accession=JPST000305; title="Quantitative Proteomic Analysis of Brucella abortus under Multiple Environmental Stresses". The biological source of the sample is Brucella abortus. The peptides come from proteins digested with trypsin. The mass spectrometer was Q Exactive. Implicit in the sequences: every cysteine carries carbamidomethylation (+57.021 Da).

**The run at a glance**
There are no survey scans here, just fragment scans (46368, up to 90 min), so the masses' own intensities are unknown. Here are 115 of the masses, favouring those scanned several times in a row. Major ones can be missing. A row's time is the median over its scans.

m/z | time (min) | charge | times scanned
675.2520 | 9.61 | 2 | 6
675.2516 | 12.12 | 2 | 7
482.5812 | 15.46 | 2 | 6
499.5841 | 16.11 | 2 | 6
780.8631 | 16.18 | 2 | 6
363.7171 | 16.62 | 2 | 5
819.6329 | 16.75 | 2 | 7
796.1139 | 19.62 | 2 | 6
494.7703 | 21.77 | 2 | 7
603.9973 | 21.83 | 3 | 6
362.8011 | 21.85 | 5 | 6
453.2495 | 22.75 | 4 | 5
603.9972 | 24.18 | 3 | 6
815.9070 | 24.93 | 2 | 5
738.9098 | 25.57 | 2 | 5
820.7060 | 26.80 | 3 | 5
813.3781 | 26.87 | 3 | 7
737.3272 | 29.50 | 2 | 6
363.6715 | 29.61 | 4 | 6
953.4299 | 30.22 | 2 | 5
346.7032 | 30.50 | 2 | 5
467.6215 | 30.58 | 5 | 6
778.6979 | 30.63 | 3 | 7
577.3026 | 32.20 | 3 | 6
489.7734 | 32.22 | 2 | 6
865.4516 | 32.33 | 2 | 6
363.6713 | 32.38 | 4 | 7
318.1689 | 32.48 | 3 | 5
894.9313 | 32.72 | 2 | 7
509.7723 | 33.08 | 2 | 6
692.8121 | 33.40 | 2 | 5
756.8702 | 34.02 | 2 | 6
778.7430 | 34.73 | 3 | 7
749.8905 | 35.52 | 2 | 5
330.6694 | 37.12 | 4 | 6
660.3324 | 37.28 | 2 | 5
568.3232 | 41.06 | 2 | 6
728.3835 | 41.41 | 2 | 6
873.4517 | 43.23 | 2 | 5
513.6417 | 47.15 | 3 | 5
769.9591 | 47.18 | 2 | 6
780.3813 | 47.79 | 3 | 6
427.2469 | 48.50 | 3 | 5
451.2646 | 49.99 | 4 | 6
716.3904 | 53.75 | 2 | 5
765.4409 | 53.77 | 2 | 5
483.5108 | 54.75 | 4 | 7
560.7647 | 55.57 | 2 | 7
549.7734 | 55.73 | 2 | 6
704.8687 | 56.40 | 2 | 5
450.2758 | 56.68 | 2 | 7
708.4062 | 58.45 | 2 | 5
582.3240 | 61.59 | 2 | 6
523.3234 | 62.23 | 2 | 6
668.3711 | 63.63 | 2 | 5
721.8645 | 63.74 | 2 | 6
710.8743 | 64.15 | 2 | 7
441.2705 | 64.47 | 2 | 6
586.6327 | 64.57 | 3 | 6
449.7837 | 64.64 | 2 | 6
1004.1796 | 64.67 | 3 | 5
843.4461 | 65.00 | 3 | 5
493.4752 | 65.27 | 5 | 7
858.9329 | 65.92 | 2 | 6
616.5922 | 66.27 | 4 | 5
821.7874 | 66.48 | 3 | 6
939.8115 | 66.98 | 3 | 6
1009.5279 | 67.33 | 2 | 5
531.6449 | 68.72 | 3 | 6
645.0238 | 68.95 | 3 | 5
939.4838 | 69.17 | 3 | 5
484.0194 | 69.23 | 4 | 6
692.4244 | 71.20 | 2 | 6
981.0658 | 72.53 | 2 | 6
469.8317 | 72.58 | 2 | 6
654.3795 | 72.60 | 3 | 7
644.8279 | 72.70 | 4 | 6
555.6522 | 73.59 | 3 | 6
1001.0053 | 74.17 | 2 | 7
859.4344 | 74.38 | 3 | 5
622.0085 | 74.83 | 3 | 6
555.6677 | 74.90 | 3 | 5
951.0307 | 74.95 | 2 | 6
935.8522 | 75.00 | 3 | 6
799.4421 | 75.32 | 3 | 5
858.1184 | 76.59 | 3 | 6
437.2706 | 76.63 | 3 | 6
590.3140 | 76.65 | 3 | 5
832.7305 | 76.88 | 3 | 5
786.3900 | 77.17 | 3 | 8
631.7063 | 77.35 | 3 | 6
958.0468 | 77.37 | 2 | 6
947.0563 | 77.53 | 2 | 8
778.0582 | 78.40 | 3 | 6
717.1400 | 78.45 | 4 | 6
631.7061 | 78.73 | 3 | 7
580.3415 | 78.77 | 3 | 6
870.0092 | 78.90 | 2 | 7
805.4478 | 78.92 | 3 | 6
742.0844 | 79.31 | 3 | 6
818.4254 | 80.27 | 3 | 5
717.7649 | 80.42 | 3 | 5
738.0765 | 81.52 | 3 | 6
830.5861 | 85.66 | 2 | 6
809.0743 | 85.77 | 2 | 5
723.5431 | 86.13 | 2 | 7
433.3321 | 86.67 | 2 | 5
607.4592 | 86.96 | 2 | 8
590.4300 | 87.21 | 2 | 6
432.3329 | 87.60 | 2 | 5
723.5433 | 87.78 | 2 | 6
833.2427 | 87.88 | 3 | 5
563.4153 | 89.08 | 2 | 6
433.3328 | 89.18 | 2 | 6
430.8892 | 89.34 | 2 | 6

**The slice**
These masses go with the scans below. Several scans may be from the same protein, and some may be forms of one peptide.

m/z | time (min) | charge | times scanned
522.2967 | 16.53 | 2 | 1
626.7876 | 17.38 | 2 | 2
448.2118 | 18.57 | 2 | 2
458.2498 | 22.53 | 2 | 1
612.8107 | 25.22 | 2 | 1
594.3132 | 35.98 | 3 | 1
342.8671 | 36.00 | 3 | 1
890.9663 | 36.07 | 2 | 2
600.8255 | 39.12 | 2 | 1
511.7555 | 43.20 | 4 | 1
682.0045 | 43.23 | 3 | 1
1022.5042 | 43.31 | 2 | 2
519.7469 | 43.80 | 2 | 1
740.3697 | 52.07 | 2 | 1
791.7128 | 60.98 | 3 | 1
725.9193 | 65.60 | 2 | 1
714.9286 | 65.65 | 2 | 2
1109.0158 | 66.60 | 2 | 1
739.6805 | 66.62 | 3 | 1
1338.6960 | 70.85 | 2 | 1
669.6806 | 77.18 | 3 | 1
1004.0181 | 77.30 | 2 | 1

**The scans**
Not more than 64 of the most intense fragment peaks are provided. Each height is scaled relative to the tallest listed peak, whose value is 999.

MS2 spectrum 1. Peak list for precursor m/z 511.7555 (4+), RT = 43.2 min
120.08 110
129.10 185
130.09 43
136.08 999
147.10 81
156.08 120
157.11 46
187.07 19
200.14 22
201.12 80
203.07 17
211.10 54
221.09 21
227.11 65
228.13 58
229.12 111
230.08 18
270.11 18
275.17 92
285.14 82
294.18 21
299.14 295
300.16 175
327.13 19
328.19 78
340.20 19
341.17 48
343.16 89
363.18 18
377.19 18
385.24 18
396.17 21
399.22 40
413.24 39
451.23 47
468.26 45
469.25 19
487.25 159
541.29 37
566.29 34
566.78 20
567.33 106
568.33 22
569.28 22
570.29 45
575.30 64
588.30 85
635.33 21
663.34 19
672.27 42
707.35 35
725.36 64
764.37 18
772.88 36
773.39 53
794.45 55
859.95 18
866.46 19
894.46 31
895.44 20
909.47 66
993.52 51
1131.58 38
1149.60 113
Annotation: 275.17 -> y3, 487.25 -> y5, 588.30 -> y6, 725.36 -> y7, 363.18 -> y7++, 1149.60 -> y11, 575.30 -> y11++, 327.13 -> b2, 129.10 -> y1-H2O, 130.09 -> y1-NH3, 200.14 -> y2-H2O, 201.12 -> y2-NH3, 469.25 -> y5-H2O, 570.29 -> y6-H2O, 707.35 -> y7-H2O, 1131.58 -> y11-H2O, 566.29 -> y11-H2O++, 566.78 -> y11-NH3++, 772.88 -> y14-NH3++, 299.14 -> a2, 221.09 -> internal-YG, 228.13 -> internal-VQ, 229.12 -> internal-EV, 270.11 -> internal-PDG, 328.19 -> internal-EVV, 120.08 -> imm. F, 136.08 -> imm. Y, 773.39 -> y14-NH3++ isotope
Top hit: YYGVQFHPEVVHTPDGAK
Probability correct: 0.90

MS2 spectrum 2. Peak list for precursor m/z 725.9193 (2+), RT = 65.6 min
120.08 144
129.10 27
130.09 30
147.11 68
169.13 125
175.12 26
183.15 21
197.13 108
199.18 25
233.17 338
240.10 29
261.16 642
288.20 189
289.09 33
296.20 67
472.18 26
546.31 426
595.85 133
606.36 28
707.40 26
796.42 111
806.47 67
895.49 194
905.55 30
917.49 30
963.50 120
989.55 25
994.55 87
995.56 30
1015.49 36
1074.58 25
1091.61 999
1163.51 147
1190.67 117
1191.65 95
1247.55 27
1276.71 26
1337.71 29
Annotation: 147.11 -> y1, 796.42 -> y7, 895.49 -> y8, 994.55 -> y9, 1091.61 -> y10, 546.31 -> y10++, 1190.67 -> y11, 595.85 -> y11++, 261.16 -> b2, 1191.65 -> b11, 129.10 -> y1-H2O, 130.09 -> y1-NH3, 1074.58 -> y10-NH3, 233.17 -> a2, 169.13 -> internal-VP-CO, 197.13 -> internal-VP, 296.20 -> internal-VPV, 120.08 -> imm. F
Top hit: LFVPVVVTAENLK and a sodium ion in place of a proton (+21.982 Da), position not fixed by the fragments
Probability correct: 0.90

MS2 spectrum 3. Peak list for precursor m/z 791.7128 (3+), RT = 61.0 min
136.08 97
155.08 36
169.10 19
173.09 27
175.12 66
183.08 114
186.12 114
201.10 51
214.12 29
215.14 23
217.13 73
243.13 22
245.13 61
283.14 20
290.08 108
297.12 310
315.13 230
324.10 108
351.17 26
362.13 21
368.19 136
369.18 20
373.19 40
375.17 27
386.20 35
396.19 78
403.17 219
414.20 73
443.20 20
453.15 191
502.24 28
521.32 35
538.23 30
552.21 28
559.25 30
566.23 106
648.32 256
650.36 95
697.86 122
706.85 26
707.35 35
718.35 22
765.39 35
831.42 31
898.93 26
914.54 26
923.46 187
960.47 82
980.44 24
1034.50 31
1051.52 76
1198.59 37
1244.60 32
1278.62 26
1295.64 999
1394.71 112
Annotation: 175.12 -> y1, 521.32 -> y4, 650.36 -> y5, 765.39 -> y6, 923.46 -> y8, 1051.52 -> y9, 1198.59 -> y10, 1295.64 -> y11, 648.32 -> y11++, 1394.71 -> y12, 697.86 -> y12++, 898.93 -> y15++, 315.13 -> b3, 414.20 -> b4, 217.13 -> y3-NH3++, 1034.50 -> y9-NH3, 1278.62 -> y11-NH3, 183.08 -> b2-H2O, 297.12 -> b3-H2O, 396.19 -> b4-H2O, 559.25 -> b5-H2O, 173.09 -> a2, 386.20 -> a4, 214.12 -> internal-NV, 215.14 -> internal-EI-CO, 243.13 -> internal-EI, 245.13 -> internal-PF, 290.08 -> internal-CE, 324.10 -> internal-YC, 373.19 -> internal-PFQ, 403.17 -> internal-CEI, 453.15 -> internal-YCE, 502.24 -> internal-CEIV, 552.21 -> internal-VYCE, 566.23 -> internal-YCEI, 136.08 -> imm. Y
Top hit: EANVYCEIVPFQSADEAFKR
Probability correct: 0.99

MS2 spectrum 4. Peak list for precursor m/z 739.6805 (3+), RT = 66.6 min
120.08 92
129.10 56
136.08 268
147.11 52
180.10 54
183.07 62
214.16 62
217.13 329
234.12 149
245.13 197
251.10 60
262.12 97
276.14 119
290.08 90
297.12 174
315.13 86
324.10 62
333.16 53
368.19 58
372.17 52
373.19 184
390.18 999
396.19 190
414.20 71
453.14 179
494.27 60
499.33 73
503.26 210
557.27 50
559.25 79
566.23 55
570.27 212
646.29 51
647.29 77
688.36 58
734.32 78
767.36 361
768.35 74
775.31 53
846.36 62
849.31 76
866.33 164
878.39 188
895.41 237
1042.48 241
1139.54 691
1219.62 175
Compared with scan 3, the neutral mass is about 156.10 Da lighter. Recurring here: scan 3's b3 and b4. Moved by the same mass: scan 3's y5 to 494.27 (y4 here), y8 to 767.36 (y7 here), y9 to 895.41 (y8 here), y10 to 1042.48 (y9 here), y11 to 1139.54 (y10 here).
Annotation: 147.11 -> y1, 494.27 -> y4, 767.36 -> y7, 895.41 -> y8, 1042.48 -> y9, 1139.54 -> y10, 570.27 -> y10++, 315.13 -> b3, 414.20 -> b4, 866.33 -> b7, 129.10 -> y1-H2O, 878.39 -> y8-NH3, 183.07 -> b2-H2O, 297.12 -> b3-H2O, 396.19 -> b4-H2O, 559.25 -> b5-H2O, 849.31 -> b7-NH3, 217.13 -> internal-PF-CO, 245.13 -> internal-PF, 276.14 -> internal-FQ, 290.08 -> internal-CE, 324.10 -> internal-YC, 373.19 -> internal-PFQ, 453.14 -> internal-YCE, 566.23 -> internal-YCEI, 646.29 -> internal-PFQSAD, 120.08 -> imm. F, 136.08 -> imm. Y
Top hit: EANVYCEIVPFQSADEAFK
Probability correct: 0.99

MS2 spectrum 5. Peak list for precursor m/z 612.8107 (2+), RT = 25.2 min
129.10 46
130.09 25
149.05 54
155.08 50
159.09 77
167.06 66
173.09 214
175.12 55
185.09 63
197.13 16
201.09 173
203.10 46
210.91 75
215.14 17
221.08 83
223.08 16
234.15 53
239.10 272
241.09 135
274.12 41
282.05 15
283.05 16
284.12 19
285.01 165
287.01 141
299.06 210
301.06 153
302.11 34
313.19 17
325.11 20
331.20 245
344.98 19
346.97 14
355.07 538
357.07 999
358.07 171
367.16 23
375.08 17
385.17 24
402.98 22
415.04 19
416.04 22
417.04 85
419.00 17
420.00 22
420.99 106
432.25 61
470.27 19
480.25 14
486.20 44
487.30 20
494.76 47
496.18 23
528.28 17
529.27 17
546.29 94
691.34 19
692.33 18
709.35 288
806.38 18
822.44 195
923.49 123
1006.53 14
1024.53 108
Annotation: 234.15 -> y2, 331.20 -> y3, 432.25 -> y4, 546.29 -> y5, 709.35 -> y6, 822.44 -> y7, 923.49 -> y8, 1024.53 -> y9, 201.09 -> b2, 129.10 -> y1-H2O, 130.09 -> y1-NH3, 313.19 -> y3-H2O, 528.28 -> y5-H2O, 529.27 -> y5-NH3, 691.34 -> y6-H2O, 692.33 -> y6-NH3, 1006.53 -> y9-H2O, 284.12 -> b3-H2O, 385.17 -> b4-H2O, 173.09 -> a2
Top hit: AETTLYNTPSK
Probability correct: 0.99

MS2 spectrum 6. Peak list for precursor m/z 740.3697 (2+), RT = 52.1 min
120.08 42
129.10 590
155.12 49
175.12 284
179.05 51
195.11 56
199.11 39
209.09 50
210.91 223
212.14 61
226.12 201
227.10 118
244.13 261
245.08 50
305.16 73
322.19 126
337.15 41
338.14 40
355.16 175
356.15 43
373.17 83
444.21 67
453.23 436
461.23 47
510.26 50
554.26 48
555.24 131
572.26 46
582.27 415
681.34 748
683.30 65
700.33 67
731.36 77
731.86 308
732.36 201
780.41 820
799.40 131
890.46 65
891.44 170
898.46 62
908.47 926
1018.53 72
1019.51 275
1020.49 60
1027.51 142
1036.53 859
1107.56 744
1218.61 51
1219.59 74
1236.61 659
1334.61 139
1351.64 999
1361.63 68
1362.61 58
Annotation: 175.12 -> y1, 322.19 -> y2, 453.23 -> y3, 582.27 -> y4, 681.34 -> y5, 780.41 -> y6, 908.47 -> y7, 1036.53 -> y8, 1107.56 -> y9, 1236.61 -> y10, 1351.64 -> y11, 244.13 -> b2, 373.17 -> b3, 444.21 -> b4, 572.26 -> b5, 700.33 -> b6, 898.46 -> b8, 1027.51 -> b9, 305.16 -> y2-NH3, 890.46 -> y7-H2O, 891.44 -> y7-NH3, 1019.51 -> y8-NH3, 1219.59 -> y10-NH3, 1334.61 -> y11-NH3, 226.12 -> b2-H2O, 227.10 -> b2-NH3, 355.16 -> b3-H2O, 356.15 -> b3-NH3, 554.26 -> b5-H2O, 555.24 -> b5-NH3, 683.30 -> b6-NH3, 731.36 -> precursor-H2O++, 245.08 -> internal-DE, 120.08 -> imm. F
Top hit: KDEAQQVVEMFR
Probability correct: 0.99

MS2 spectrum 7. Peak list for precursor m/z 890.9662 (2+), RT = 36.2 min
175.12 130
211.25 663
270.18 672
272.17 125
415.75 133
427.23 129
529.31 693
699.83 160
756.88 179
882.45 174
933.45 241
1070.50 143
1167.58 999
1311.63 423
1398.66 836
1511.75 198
Annotation: 175.12 -> y1, 272.17 -> y2, 529.31 -> y5, 933.45 -> y9, 1167.58 -> y11, 1311.63 -> y13, 1398.66 -> y14, 699.83 -> y14++, 1511.75 -> y15, 270.18 -> b3, 882.45 -> precursor-NH3++
Top hit: GVILSGSPHSTTDIGSPR
Probability correct: 0.90

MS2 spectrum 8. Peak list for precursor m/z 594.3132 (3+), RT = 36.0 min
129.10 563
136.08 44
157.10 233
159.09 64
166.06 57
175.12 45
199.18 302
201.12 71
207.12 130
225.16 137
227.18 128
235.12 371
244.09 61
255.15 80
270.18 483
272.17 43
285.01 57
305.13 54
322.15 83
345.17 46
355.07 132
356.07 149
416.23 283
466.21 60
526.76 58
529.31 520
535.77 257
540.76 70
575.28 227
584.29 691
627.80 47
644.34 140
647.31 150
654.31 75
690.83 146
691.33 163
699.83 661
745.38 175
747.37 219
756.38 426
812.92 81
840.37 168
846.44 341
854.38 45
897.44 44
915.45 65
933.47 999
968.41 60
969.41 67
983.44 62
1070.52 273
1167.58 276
The same neutral mass as scan 7, in a different charge state and at about the same time. The peaks in common include that scan's b3, y1, y2, y5, y9, y11 and y14++.
Annotation: 175.12 -> y1, 272.17 -> y2, 416.23 -> y4, 529.31 -> y5, 644.34 -> y6, 745.38 -> y7, 846.44 -> y8, 933.47 -> y9, 1070.52 -> y10, 535.77 -> y10++, 1167.58 -> y11, 584.29 -> y11++, 627.80 -> y12++, 699.83 -> y14++, 756.38 -> y15++, 812.92 -> y16++, 157.10 -> b2, 270.18 -> b3, 255.15 -> y2-NH3, 915.45 -> y9-H2O, 526.76 -> y10-H2O++, 575.28 -> y11-H2O++, 647.31 -> y13-H2O++, 690.83 -> y14-H2O++, 691.33 -> y14-NH3++, 747.37 -> y15-H2O++, 129.10 -> a2, 199.18 -> internal-IL-CO, 201.12 -> internal-LS, 207.12 -> internal-PH-CO, 227.18 -> internal-IL, 235.12 -> internal-PH, 322.15 -> internal-SPH
Top hit: GVILSGSPHSTTDIGSPR
Probability correct: 0.99

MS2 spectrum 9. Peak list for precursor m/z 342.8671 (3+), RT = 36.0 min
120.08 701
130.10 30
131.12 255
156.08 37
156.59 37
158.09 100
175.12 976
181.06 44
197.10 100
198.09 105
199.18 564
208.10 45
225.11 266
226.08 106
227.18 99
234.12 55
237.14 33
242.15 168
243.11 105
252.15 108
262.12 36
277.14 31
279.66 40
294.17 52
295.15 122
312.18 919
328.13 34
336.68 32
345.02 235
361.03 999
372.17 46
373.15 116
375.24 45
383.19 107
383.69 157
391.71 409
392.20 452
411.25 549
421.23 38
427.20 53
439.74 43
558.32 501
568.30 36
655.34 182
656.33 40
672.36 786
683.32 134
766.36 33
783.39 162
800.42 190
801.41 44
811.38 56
Annotation: 175.12 -> y1, 312.18 -> y2, 156.59 -> y2++, 411.25 -> y3, 558.32 -> y4, 279.66 -> y4++, 672.36 -> y5, 336.68 -> y5++, 800.42 -> y6, 227.18 -> b2, 158.09 -> y1-NH3, 294.17 -> y2-H2O, 295.15 -> y2-NH3, 655.34 -> y5-NH3, 783.39 -> y6-NH3, 392.20 -> y6-NH3++, 199.18 -> a2, 234.12 -> internal-NF-CO, 237.14 -> internal-VH, 242.15 -> internal-LQ, 243.11 -> internal-QN, 262.12 -> internal-NF, 120.08 -> imm. F
Top hit: LLQNFVHR
Probability correct: 0.99

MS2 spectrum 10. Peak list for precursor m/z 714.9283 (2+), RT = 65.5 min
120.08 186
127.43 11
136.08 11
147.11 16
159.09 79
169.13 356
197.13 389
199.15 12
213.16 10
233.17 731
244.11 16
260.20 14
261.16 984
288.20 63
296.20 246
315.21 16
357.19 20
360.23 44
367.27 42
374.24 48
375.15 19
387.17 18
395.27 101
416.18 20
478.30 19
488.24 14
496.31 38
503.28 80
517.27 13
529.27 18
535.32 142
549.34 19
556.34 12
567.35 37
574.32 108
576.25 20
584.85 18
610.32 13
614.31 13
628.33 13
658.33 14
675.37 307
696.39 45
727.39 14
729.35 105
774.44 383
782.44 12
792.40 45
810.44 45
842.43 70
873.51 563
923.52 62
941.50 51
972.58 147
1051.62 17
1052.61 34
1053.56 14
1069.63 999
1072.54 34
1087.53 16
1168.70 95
Compared with scan 2, this peptide measures about 21.98 Da lighter. The peaks in common include that scan's b2 and y1. Shifted by that mass, divided by the ion's charge: that scan's y7 to 774.44, y8 to 873.51, y9 to 972.58, y10 to 1069.63, y10++ to 535.32.
Annotation: 147.11 -> y1, 260.20 -> y2, 374.24 -> y3, 503.28 -> y4, 574.32 -> y5, 675.37 -> y6, 774.44 -> y7, 873.51 -> y8, 972.58 -> y9, 1069.63 -> y10, 535.32 -> y10++, 1168.70 -> y11, 584.85 -> y11++, 261.16 -> b2, 360.23 -> b3, 1051.62 -> y10-H2O, 1052.61 -> y10-NH3, 233.17 -> a2, 169.13 -> internal-VP-CO, 197.13 -> internal-VP, 199.15 -> internal-VV, 296.20 -> internal-VPV, 395.27 -> internal-VPVV, 416.18 -> internal-TAEN, 496.31 -> internal-PVVVT, 120.08 -> imm. F
Top hit: LFVPVVVTAENLK
Probability correct: 0.99

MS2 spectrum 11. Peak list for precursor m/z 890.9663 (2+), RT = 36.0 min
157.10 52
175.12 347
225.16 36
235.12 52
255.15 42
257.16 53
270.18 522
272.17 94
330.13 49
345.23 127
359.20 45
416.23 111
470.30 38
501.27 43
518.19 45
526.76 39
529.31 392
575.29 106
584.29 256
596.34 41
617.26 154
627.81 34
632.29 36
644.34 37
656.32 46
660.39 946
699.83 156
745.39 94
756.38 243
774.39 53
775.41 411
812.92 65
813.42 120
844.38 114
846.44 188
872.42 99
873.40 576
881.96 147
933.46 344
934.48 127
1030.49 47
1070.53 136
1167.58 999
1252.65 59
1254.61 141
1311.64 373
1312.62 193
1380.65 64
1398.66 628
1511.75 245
Same precursor as scan 7 and at about the same time. Shared peaks include scan 7's y2, y5, y9, y11, y13, y14, y14++ and y15.
Annotation: 175.12 -> y1, 272.17 -> y2, 359.20 -> y3, 416.23 -> y4, 529.31 -> y5, 644.34 -> y6, 745.39 -> y7, 846.44 -> y8, 933.46 -> y9, 1070.53 -> y10, 1167.58 -> y11, 584.29 -> y11++, 1254.61 -> y12, 627.81 -> y12++, 1311.64 -> y13, 656.32 -> y13++, 1398.66 -> y14, 699.83 -> y14++, 1511.75 -> y15, 756.38 -> y15++, 812.92 -> y16++, 157.10 -> b2, 270.18 -> b3, 470.30 -> b5, 255.15 -> y2-NH3, 526.76 -> y10-H2O++, 575.29 -> y11-H2O++, 1380.65 -> y14-H2O, 596.34 -> b7-H2O, 881.96 -> precursor-H2O++, 235.12 -> internal-PH, 813.42 -> y16++ isotope
Top hit: GVILSGSPHSTTDIGSPR
Probability correct: 0.99

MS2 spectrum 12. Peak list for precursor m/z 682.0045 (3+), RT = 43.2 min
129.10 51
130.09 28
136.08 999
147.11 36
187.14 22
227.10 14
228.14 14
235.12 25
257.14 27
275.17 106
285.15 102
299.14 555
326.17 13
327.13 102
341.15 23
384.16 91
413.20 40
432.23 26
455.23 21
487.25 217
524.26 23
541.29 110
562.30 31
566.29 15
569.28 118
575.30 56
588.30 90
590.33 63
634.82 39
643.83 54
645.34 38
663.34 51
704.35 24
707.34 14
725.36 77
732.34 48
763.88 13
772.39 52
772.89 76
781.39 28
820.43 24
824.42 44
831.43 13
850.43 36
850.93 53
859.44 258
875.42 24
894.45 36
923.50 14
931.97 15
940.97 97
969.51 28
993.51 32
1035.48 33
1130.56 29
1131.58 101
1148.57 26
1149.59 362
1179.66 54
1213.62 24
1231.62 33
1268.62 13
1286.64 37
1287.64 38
The same neutral mass as scan 1, at another charge and at about the same time. Shared peaks include scan 1's b2, y3, y5, y6, y7, y11 and y11++.
Annotation: 147.11 -> y1, 275.17 -> y3, 487.25 -> y5, 588.30 -> y6, 725.36 -> y7, 824.42 -> y8, 923.50 -> y9, 1149.59 -> y11, 575.30 -> y11++, 1286.64 -> y12, 643.83 -> y12++, 781.39 -> y14++, 859.44 -> y16++, 940.97 -> y17++, 327.13 -> b2, 384.16 -> b3, 129.10 -> y1-H2O, 130.09 -> y1-NH3, 707.34 -> y7-H2O, 1131.58 -> y11-H2O, 566.29 -> y11-H2O++, 634.82 -> y12-H2O++, 772.39 -> y14-H2O++, 772.89 -> y14-NH3++, 850.43 -> y16-H2O++, 850.93 -> y16-NH3++, 931.97 -> y17-H2O++, 299.14 -> a2, 227.10 -> internal-PE, 228.14 -> internal-VQ, 235.12 -> internal-HP, 326.17 -> internal-PEV, 341.15 -> internal-PDGA, 413.20 -> internal-QFH, 432.23 -> internal-GVQF, 562.30 -> internal-PEVVH, 663.34 -> internal-PEVVHT, 136.08 -> imm. Y
Top hit: YYGVQFHPEVVHTPDGAK
Probability correct: 0.99

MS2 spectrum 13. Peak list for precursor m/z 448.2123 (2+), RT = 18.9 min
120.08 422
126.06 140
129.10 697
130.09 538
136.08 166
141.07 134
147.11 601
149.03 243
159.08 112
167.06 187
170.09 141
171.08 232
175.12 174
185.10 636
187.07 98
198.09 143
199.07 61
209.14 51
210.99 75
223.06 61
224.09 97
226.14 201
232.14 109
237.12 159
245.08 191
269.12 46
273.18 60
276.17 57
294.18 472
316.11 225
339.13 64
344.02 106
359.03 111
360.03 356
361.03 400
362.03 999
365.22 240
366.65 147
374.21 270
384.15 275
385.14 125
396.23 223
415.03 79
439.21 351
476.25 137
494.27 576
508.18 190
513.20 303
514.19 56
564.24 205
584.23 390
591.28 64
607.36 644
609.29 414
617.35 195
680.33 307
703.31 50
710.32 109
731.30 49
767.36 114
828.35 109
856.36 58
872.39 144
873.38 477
Relative to scan 4, this peptide measures about 1321.61 Da lighter. Shared peaks include scan 4's y1, y4 and y7.
Annotation: 147.11 -> y1, 294.18 -> y2, 365.22 -> y3, 494.27 -> y4, 609.29 -> y5, 680.33 -> y6, 767.36 -> y7, 129.10 -> y1-H2O, 130.09 -> y1-NH3, 276.17 -> y2-H2O, 476.25 -> y4-H2O, 591.28 -> y5-H2O, 198.09 -> b2-H2O, 199.07 -> b2-NH3, 269.12 -> b3-H2O, 384.15 -> b4-H2O, 385.14 -> b4-NH3, 513.20 -> b5-H2O, 514.19 -> b5-NH3, 584.23 -> b6-H2O, 731.30 -> b7-H2O, 439.21 -> precursor-H2O++, 316.11 -> internal-ADE, 120.08 -> imm. F
Top hit: QSADEAFK
Probability correct: 0.99

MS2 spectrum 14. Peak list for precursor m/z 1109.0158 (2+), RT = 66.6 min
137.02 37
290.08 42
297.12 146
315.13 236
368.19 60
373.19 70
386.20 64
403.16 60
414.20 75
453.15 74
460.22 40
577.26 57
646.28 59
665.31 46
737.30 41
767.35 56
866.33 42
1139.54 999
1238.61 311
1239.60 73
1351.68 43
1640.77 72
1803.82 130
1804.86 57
The same neutral mass as scan 4, in a different charge state and at about the same time. Shared peaks include scan 4's b3, b4, b7, y7 and y10.
Annotation: 767.35 -> y7, 1139.54 -> y10, 1238.61 -> y11, 1351.68 -> y12, 1640.77 -> y14, 1803.82 -> y15, 315.13 -> b3, 414.20 -> b4, 577.26 -> b5, 737.30 -> b6, 866.33 -> b7, 297.12 -> b3-H2O, 386.20 -> a4, 290.08 -> internal-CE, 373.19 -> internal-PFQ, 403.16 -> internal-CEI, 453.15 -> internal-YCE, 460.22 -> internal-PFQS, 646.28 -> internal-PFQSAD
Top hit: EANVYCEIVPFQSADEAFK
Probability correct: 0.90

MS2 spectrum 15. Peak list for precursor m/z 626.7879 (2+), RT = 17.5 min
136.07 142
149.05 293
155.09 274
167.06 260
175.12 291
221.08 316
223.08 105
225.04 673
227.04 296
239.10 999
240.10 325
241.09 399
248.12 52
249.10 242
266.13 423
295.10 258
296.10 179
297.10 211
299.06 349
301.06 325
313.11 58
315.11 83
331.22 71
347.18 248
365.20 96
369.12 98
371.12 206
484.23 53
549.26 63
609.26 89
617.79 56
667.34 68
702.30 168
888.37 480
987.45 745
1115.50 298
Annotation: 175.12 -> y1, 484.23 -> y4, 702.30 -> y6, 888.37 -> y7, 987.45 -> y8, 1115.50 -> y9, 266.13 -> b2, 365.20 -> b3, 549.26 -> y9-H2O++, 248.12 -> b2-H2O, 249.10 -> b2-NH3, 347.18 -> b3-H2O, 617.79 -> precursor-H2O++
Top hit: HQVWMSHGDR
Probability correct: 0.99

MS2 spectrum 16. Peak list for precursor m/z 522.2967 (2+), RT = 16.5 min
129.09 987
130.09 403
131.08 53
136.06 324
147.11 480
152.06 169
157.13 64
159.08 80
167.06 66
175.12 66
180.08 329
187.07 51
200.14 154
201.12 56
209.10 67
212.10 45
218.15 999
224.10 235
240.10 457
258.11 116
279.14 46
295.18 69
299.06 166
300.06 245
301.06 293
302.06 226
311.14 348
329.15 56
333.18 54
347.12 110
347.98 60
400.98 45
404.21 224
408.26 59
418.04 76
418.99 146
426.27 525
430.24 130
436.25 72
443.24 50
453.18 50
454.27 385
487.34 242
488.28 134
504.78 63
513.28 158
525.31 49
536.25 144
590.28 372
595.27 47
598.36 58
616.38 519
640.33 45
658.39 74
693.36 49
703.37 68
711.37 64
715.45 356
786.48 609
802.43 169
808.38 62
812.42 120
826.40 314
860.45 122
Annotation: 147.11 -> y1, 487.34 -> y4, 616.38 -> y5, 715.45 -> y6, 786.48 -> y7, 258.11 -> b2, 329.15 -> b3, 130.09 -> y1-NH3, 598.36 -> y5-H2O, 240.10 -> b2-H2O, 311.14 -> b3-H2O
Top hit: EQAVEAIRK
Probability correct: 0.99

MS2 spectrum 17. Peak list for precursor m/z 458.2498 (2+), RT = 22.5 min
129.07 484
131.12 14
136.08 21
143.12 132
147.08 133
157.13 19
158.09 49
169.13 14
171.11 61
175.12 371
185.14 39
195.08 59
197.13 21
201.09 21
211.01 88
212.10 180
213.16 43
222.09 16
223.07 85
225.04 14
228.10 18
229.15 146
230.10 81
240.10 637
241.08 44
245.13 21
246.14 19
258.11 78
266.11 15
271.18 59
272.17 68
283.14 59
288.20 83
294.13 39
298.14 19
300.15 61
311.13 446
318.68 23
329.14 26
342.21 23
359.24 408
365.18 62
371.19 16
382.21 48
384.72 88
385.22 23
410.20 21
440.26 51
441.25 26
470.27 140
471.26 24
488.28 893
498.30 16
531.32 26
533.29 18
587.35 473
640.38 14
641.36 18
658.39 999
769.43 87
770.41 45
Relative to scan 16, this peptide measures about 128.09 Da lighter. Recurring here: that scan's b2 and b3. Moved by the same mass: that scan's y4 to 359.24 (y3 here), y5 to 488.28 (y4 here), y6 to 587.35 (y5 here), y7 to 658.39 (y6 here).
Annotation: 175.12 -> y1, 288.20 -> y2, 359.24 -> y3, 488.28 -> y4, 587.35 -> y5, 658.39 -> y6, 258.11 -> b2, 329.14 -> b3, 158.09 -> y1-NH3, 271.18 -> y2-NH3, 342.21 -> y3-NH3, 470.27 -> y4-H2O, 471.26 -> y4-NH3, 640.38 -> y6-H2O, 769.43 -> y7-NH3, 384.72 -> y7-H2O++, 385.22 -> y7-NH3++, 240.10 -> b2-H2O, 241.08 -> b2-NH3, 311.13 -> b3-H2O, 410.20 -> b4-H2O, 143.12 -> internal-AV-CO, 171.11 -> internal-AV, 201.09 -> internal-EA, 300.15 -> internal-AVE, 371.19 -> internal-AVEA
Top hit: EQAVEAIR
Probability correct: 0.99

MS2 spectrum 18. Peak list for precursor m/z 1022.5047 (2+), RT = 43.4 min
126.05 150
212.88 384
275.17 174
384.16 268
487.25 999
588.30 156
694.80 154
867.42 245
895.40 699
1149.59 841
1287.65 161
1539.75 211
The same neutral mass as scan 1, at another charge and at about the same time. Recurring here: that scan's y3, y5, y6 and y11.
Annotation: 275.17 -> y3, 487.25 -> y5, 588.30 -> y6, 1149.59 -> y11, 384.16 -> b3, 895.40 -> b7, 1539.75 -> b13-H2O, 867.42 -> a7
Top hit: YYGVQFHPEVVHTPDGAK
Probability correct: 0.90

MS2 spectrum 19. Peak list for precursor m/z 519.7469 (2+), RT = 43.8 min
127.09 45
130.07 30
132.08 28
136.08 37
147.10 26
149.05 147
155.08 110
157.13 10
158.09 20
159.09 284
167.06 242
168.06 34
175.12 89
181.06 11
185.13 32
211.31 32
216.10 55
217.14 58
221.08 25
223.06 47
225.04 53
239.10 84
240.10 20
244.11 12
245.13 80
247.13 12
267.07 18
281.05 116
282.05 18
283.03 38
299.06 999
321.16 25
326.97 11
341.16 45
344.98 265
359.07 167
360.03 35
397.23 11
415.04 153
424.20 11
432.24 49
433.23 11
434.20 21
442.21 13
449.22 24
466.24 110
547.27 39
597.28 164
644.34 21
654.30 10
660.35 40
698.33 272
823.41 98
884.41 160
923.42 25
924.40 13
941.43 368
Annotation: 175.12 -> y1, 466.24 -> y4, 597.28 -> y5, 698.33 -> y6, 884.41 -> y7, 941.43 -> y8, 155.08 -> b2, 341.16 -> b3, 442.21 -> b4, 158.09 -> y1-NH3, 321.16 -> y2-NH3, 449.22 -> y4-NH3, 434.20 -> y7-NH3++, 923.42 -> y8-H2O, 924.40 -> y8-NH3, 424.20 -> b4-H2O, 127.09 -> a2, 136.08 -> imm. Y, 159.09 -> imm. W
Top hit: PGWTMGAYR
Probability correct: 0.99

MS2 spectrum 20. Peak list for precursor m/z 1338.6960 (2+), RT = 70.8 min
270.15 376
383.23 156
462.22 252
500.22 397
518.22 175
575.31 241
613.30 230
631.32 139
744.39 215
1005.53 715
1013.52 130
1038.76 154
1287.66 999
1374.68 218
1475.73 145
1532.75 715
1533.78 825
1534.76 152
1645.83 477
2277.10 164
Annotation: 462.22 -> y4, 575.31 -> y5, 1005.53 -> y9, 1287.66 -> y12, 1374.68 -> y13, 1475.73 -> y14, 1532.75 -> y15, 1645.83 -> y16, 270.15 -> b3-H2O, 383.23 -> b4-H2O, 1013.52 -> b10-H2O, 518.22 -> internal-PDGFT
Top hit: VTSLPDGFTIIGTSPNAPYAVIADEK
Probability correct: 0.90

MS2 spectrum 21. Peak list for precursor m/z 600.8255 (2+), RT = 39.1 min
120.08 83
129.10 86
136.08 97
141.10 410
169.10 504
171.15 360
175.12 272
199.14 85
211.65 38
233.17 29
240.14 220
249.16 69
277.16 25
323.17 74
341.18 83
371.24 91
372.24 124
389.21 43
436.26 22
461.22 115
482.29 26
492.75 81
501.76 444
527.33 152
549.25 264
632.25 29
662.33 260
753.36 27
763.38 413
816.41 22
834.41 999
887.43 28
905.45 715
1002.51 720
Annotation: 175.12 -> y1, 389.21 -> y3, 549.25 -> y4, 662.33 -> y5, 763.38 -> y6, 834.41 -> y7, 905.45 -> y8, 1002.51 -> y9, 501.76 -> y9++, 199.14 -> b2, 887.43 -> y8-H2O, 492.75 -> y9-H2O++, 171.15 -> a2, 141.10 -> internal-PA-CO, 169.10 -> internal-PA, 240.14 -> internal-PAA, 341.18 -> internal-PAAT
Top hit: VVPAATLCVDR
Probability correct: 0.99

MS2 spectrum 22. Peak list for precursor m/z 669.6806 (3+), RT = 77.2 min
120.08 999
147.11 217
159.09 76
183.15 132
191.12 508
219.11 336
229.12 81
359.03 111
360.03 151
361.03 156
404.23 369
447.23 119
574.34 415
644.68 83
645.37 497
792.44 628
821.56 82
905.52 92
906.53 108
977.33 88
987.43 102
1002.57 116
Annotation: 404.23 -> y3, 574.34 -> y5, 645.37 -> y6, 792.44 -> y7, 905.52 -> y8, 1002.57 -> y9, 219.11 -> b2, 447.23 -> b4, 987.43 -> b9-H2O, 191.12 -> a2, 229.12 -> internal-LD, 120.08 -> imm. F, 159.09 -> imm. W
Top hit: AFLDVQEDSPLFAGIWAK
Probability correct: 0.90

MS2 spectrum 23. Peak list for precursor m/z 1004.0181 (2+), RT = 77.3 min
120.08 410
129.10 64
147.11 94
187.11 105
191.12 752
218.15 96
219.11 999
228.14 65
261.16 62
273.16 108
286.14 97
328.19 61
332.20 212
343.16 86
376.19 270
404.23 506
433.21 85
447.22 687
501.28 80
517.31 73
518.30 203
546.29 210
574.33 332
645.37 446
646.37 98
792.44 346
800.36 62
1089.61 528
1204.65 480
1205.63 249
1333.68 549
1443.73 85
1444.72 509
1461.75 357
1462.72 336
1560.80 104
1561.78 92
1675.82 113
Same neutral mass as scan 22, at another charge and at about the same time. Recurring here: that scan's b2, b4, y3, y5, y6 and y7.
Annotation: 147.11 -> y1, 218.15 -> y2, 404.23 -> y3, 517.31 -> y4, 574.33 -> y5, 645.37 -> y6, 792.44 -> y7, 1089.61 -> y10, 1204.65 -> y11, 1333.68 -> y12, 1461.75 -> y13, 1560.80 -> y14, 1675.82 -> y15, 219.11 -> b2, 332.20 -> b3, 447.22 -> b4, 546.29 -> b5, 129.10 -> y1-H2O, 1443.73 -> y13-H2O, 1444.72 -> y13-NH3, 191.12 -> a2, 518.30 -> a5, 228.14 -> internal-VQ, 261.16 -> internal-FL, 328.19 -> internal-LDV, 343.16 -> internal-DVQ, 376.19 -> internal-FLD, 120.08 -> imm. F
Top hit: AFLDVQEDSPLFAGIWAK
Probability correct: 0.99

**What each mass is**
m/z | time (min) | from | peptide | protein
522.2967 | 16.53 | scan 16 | EQAVEAIRK | guaA
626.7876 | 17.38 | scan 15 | HQVWMSHGDR | guaA
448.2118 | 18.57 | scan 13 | QSADEAFK | guaA
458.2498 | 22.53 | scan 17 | EQAVEAIR | guaA
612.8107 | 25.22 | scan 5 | AETTLYNTPSK | Hypothetical sugar ABC transporter periplasmic sugar-binding protein (Q576Y3)
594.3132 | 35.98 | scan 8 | GVILSGSPHSTTDIGSPR | guaA
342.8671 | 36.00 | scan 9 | LLQNFVHR | guaA
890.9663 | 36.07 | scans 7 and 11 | GVILSGSPHSTTDIGSPR | guaA
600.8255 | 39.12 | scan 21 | VVPAATLCVDR | Hypothetical sugar ABC transporter periplasmic sugar-binding protein (Q576Y3)
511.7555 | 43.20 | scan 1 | YYGVQFHPEVVHTPDGAK | guaA
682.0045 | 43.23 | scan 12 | YYGVQFHPEVVHTPDGAK | guaA
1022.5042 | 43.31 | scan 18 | YYGVQFHPEVVHTPDGAK | guaA
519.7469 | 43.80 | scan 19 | PGWTMGAYR | guaA
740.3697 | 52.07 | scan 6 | KDEAQQVVEMFR | guaA
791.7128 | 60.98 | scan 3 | EANVYCEIVPFQSADEAFKR | guaA
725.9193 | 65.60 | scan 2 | LFVPVVVTAENLK with a sodium ion in place of a proton (+21.982 Da); the site is not settled | Hypothetical sugar ABC transporter periplasmic sugar-binding protein (Q576Y3)
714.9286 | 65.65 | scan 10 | LFVPVVVTAENLK | Hypothetical sugar ABC transporter periplasmic sugar-binding protein (Q576Y3)
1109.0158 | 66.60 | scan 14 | EANVYCEIVPFQSADEAFK | guaA
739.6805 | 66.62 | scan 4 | EANVYCEIVPFQSADEAFK | guaA
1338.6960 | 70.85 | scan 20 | VTSLPDGFTIIGTSPNAPYAVIADEK | guaA
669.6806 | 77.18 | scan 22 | AFLDVQEDSPLFAGIWAK | guaA
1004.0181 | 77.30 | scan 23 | AFLDVQEDSPLFAGIWAK | guaA

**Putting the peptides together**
- Scans 1, 3, 4, 6, 7, 8, 9, 11, 12, 13, 14, 15, 16, 17, 18, 19, 20, 22 and 23: 13 peptides of GMP synthase [glutamine-hydrolyzing] (guaA, Q577H0). These scans cover residues 29-48, 53-70, 111-128, 132-167, 170-195, 201-218 and 262-273 of its 520 residues.
- Scans 2, 5, 10 and 21: 3 peptides of Hypothetical sugar ABC transporter periplasmic sugar-binding protein (BruAb2_0915, Q576Y3). These scans cover residues 297-320 and 328-338 of its 350 residues.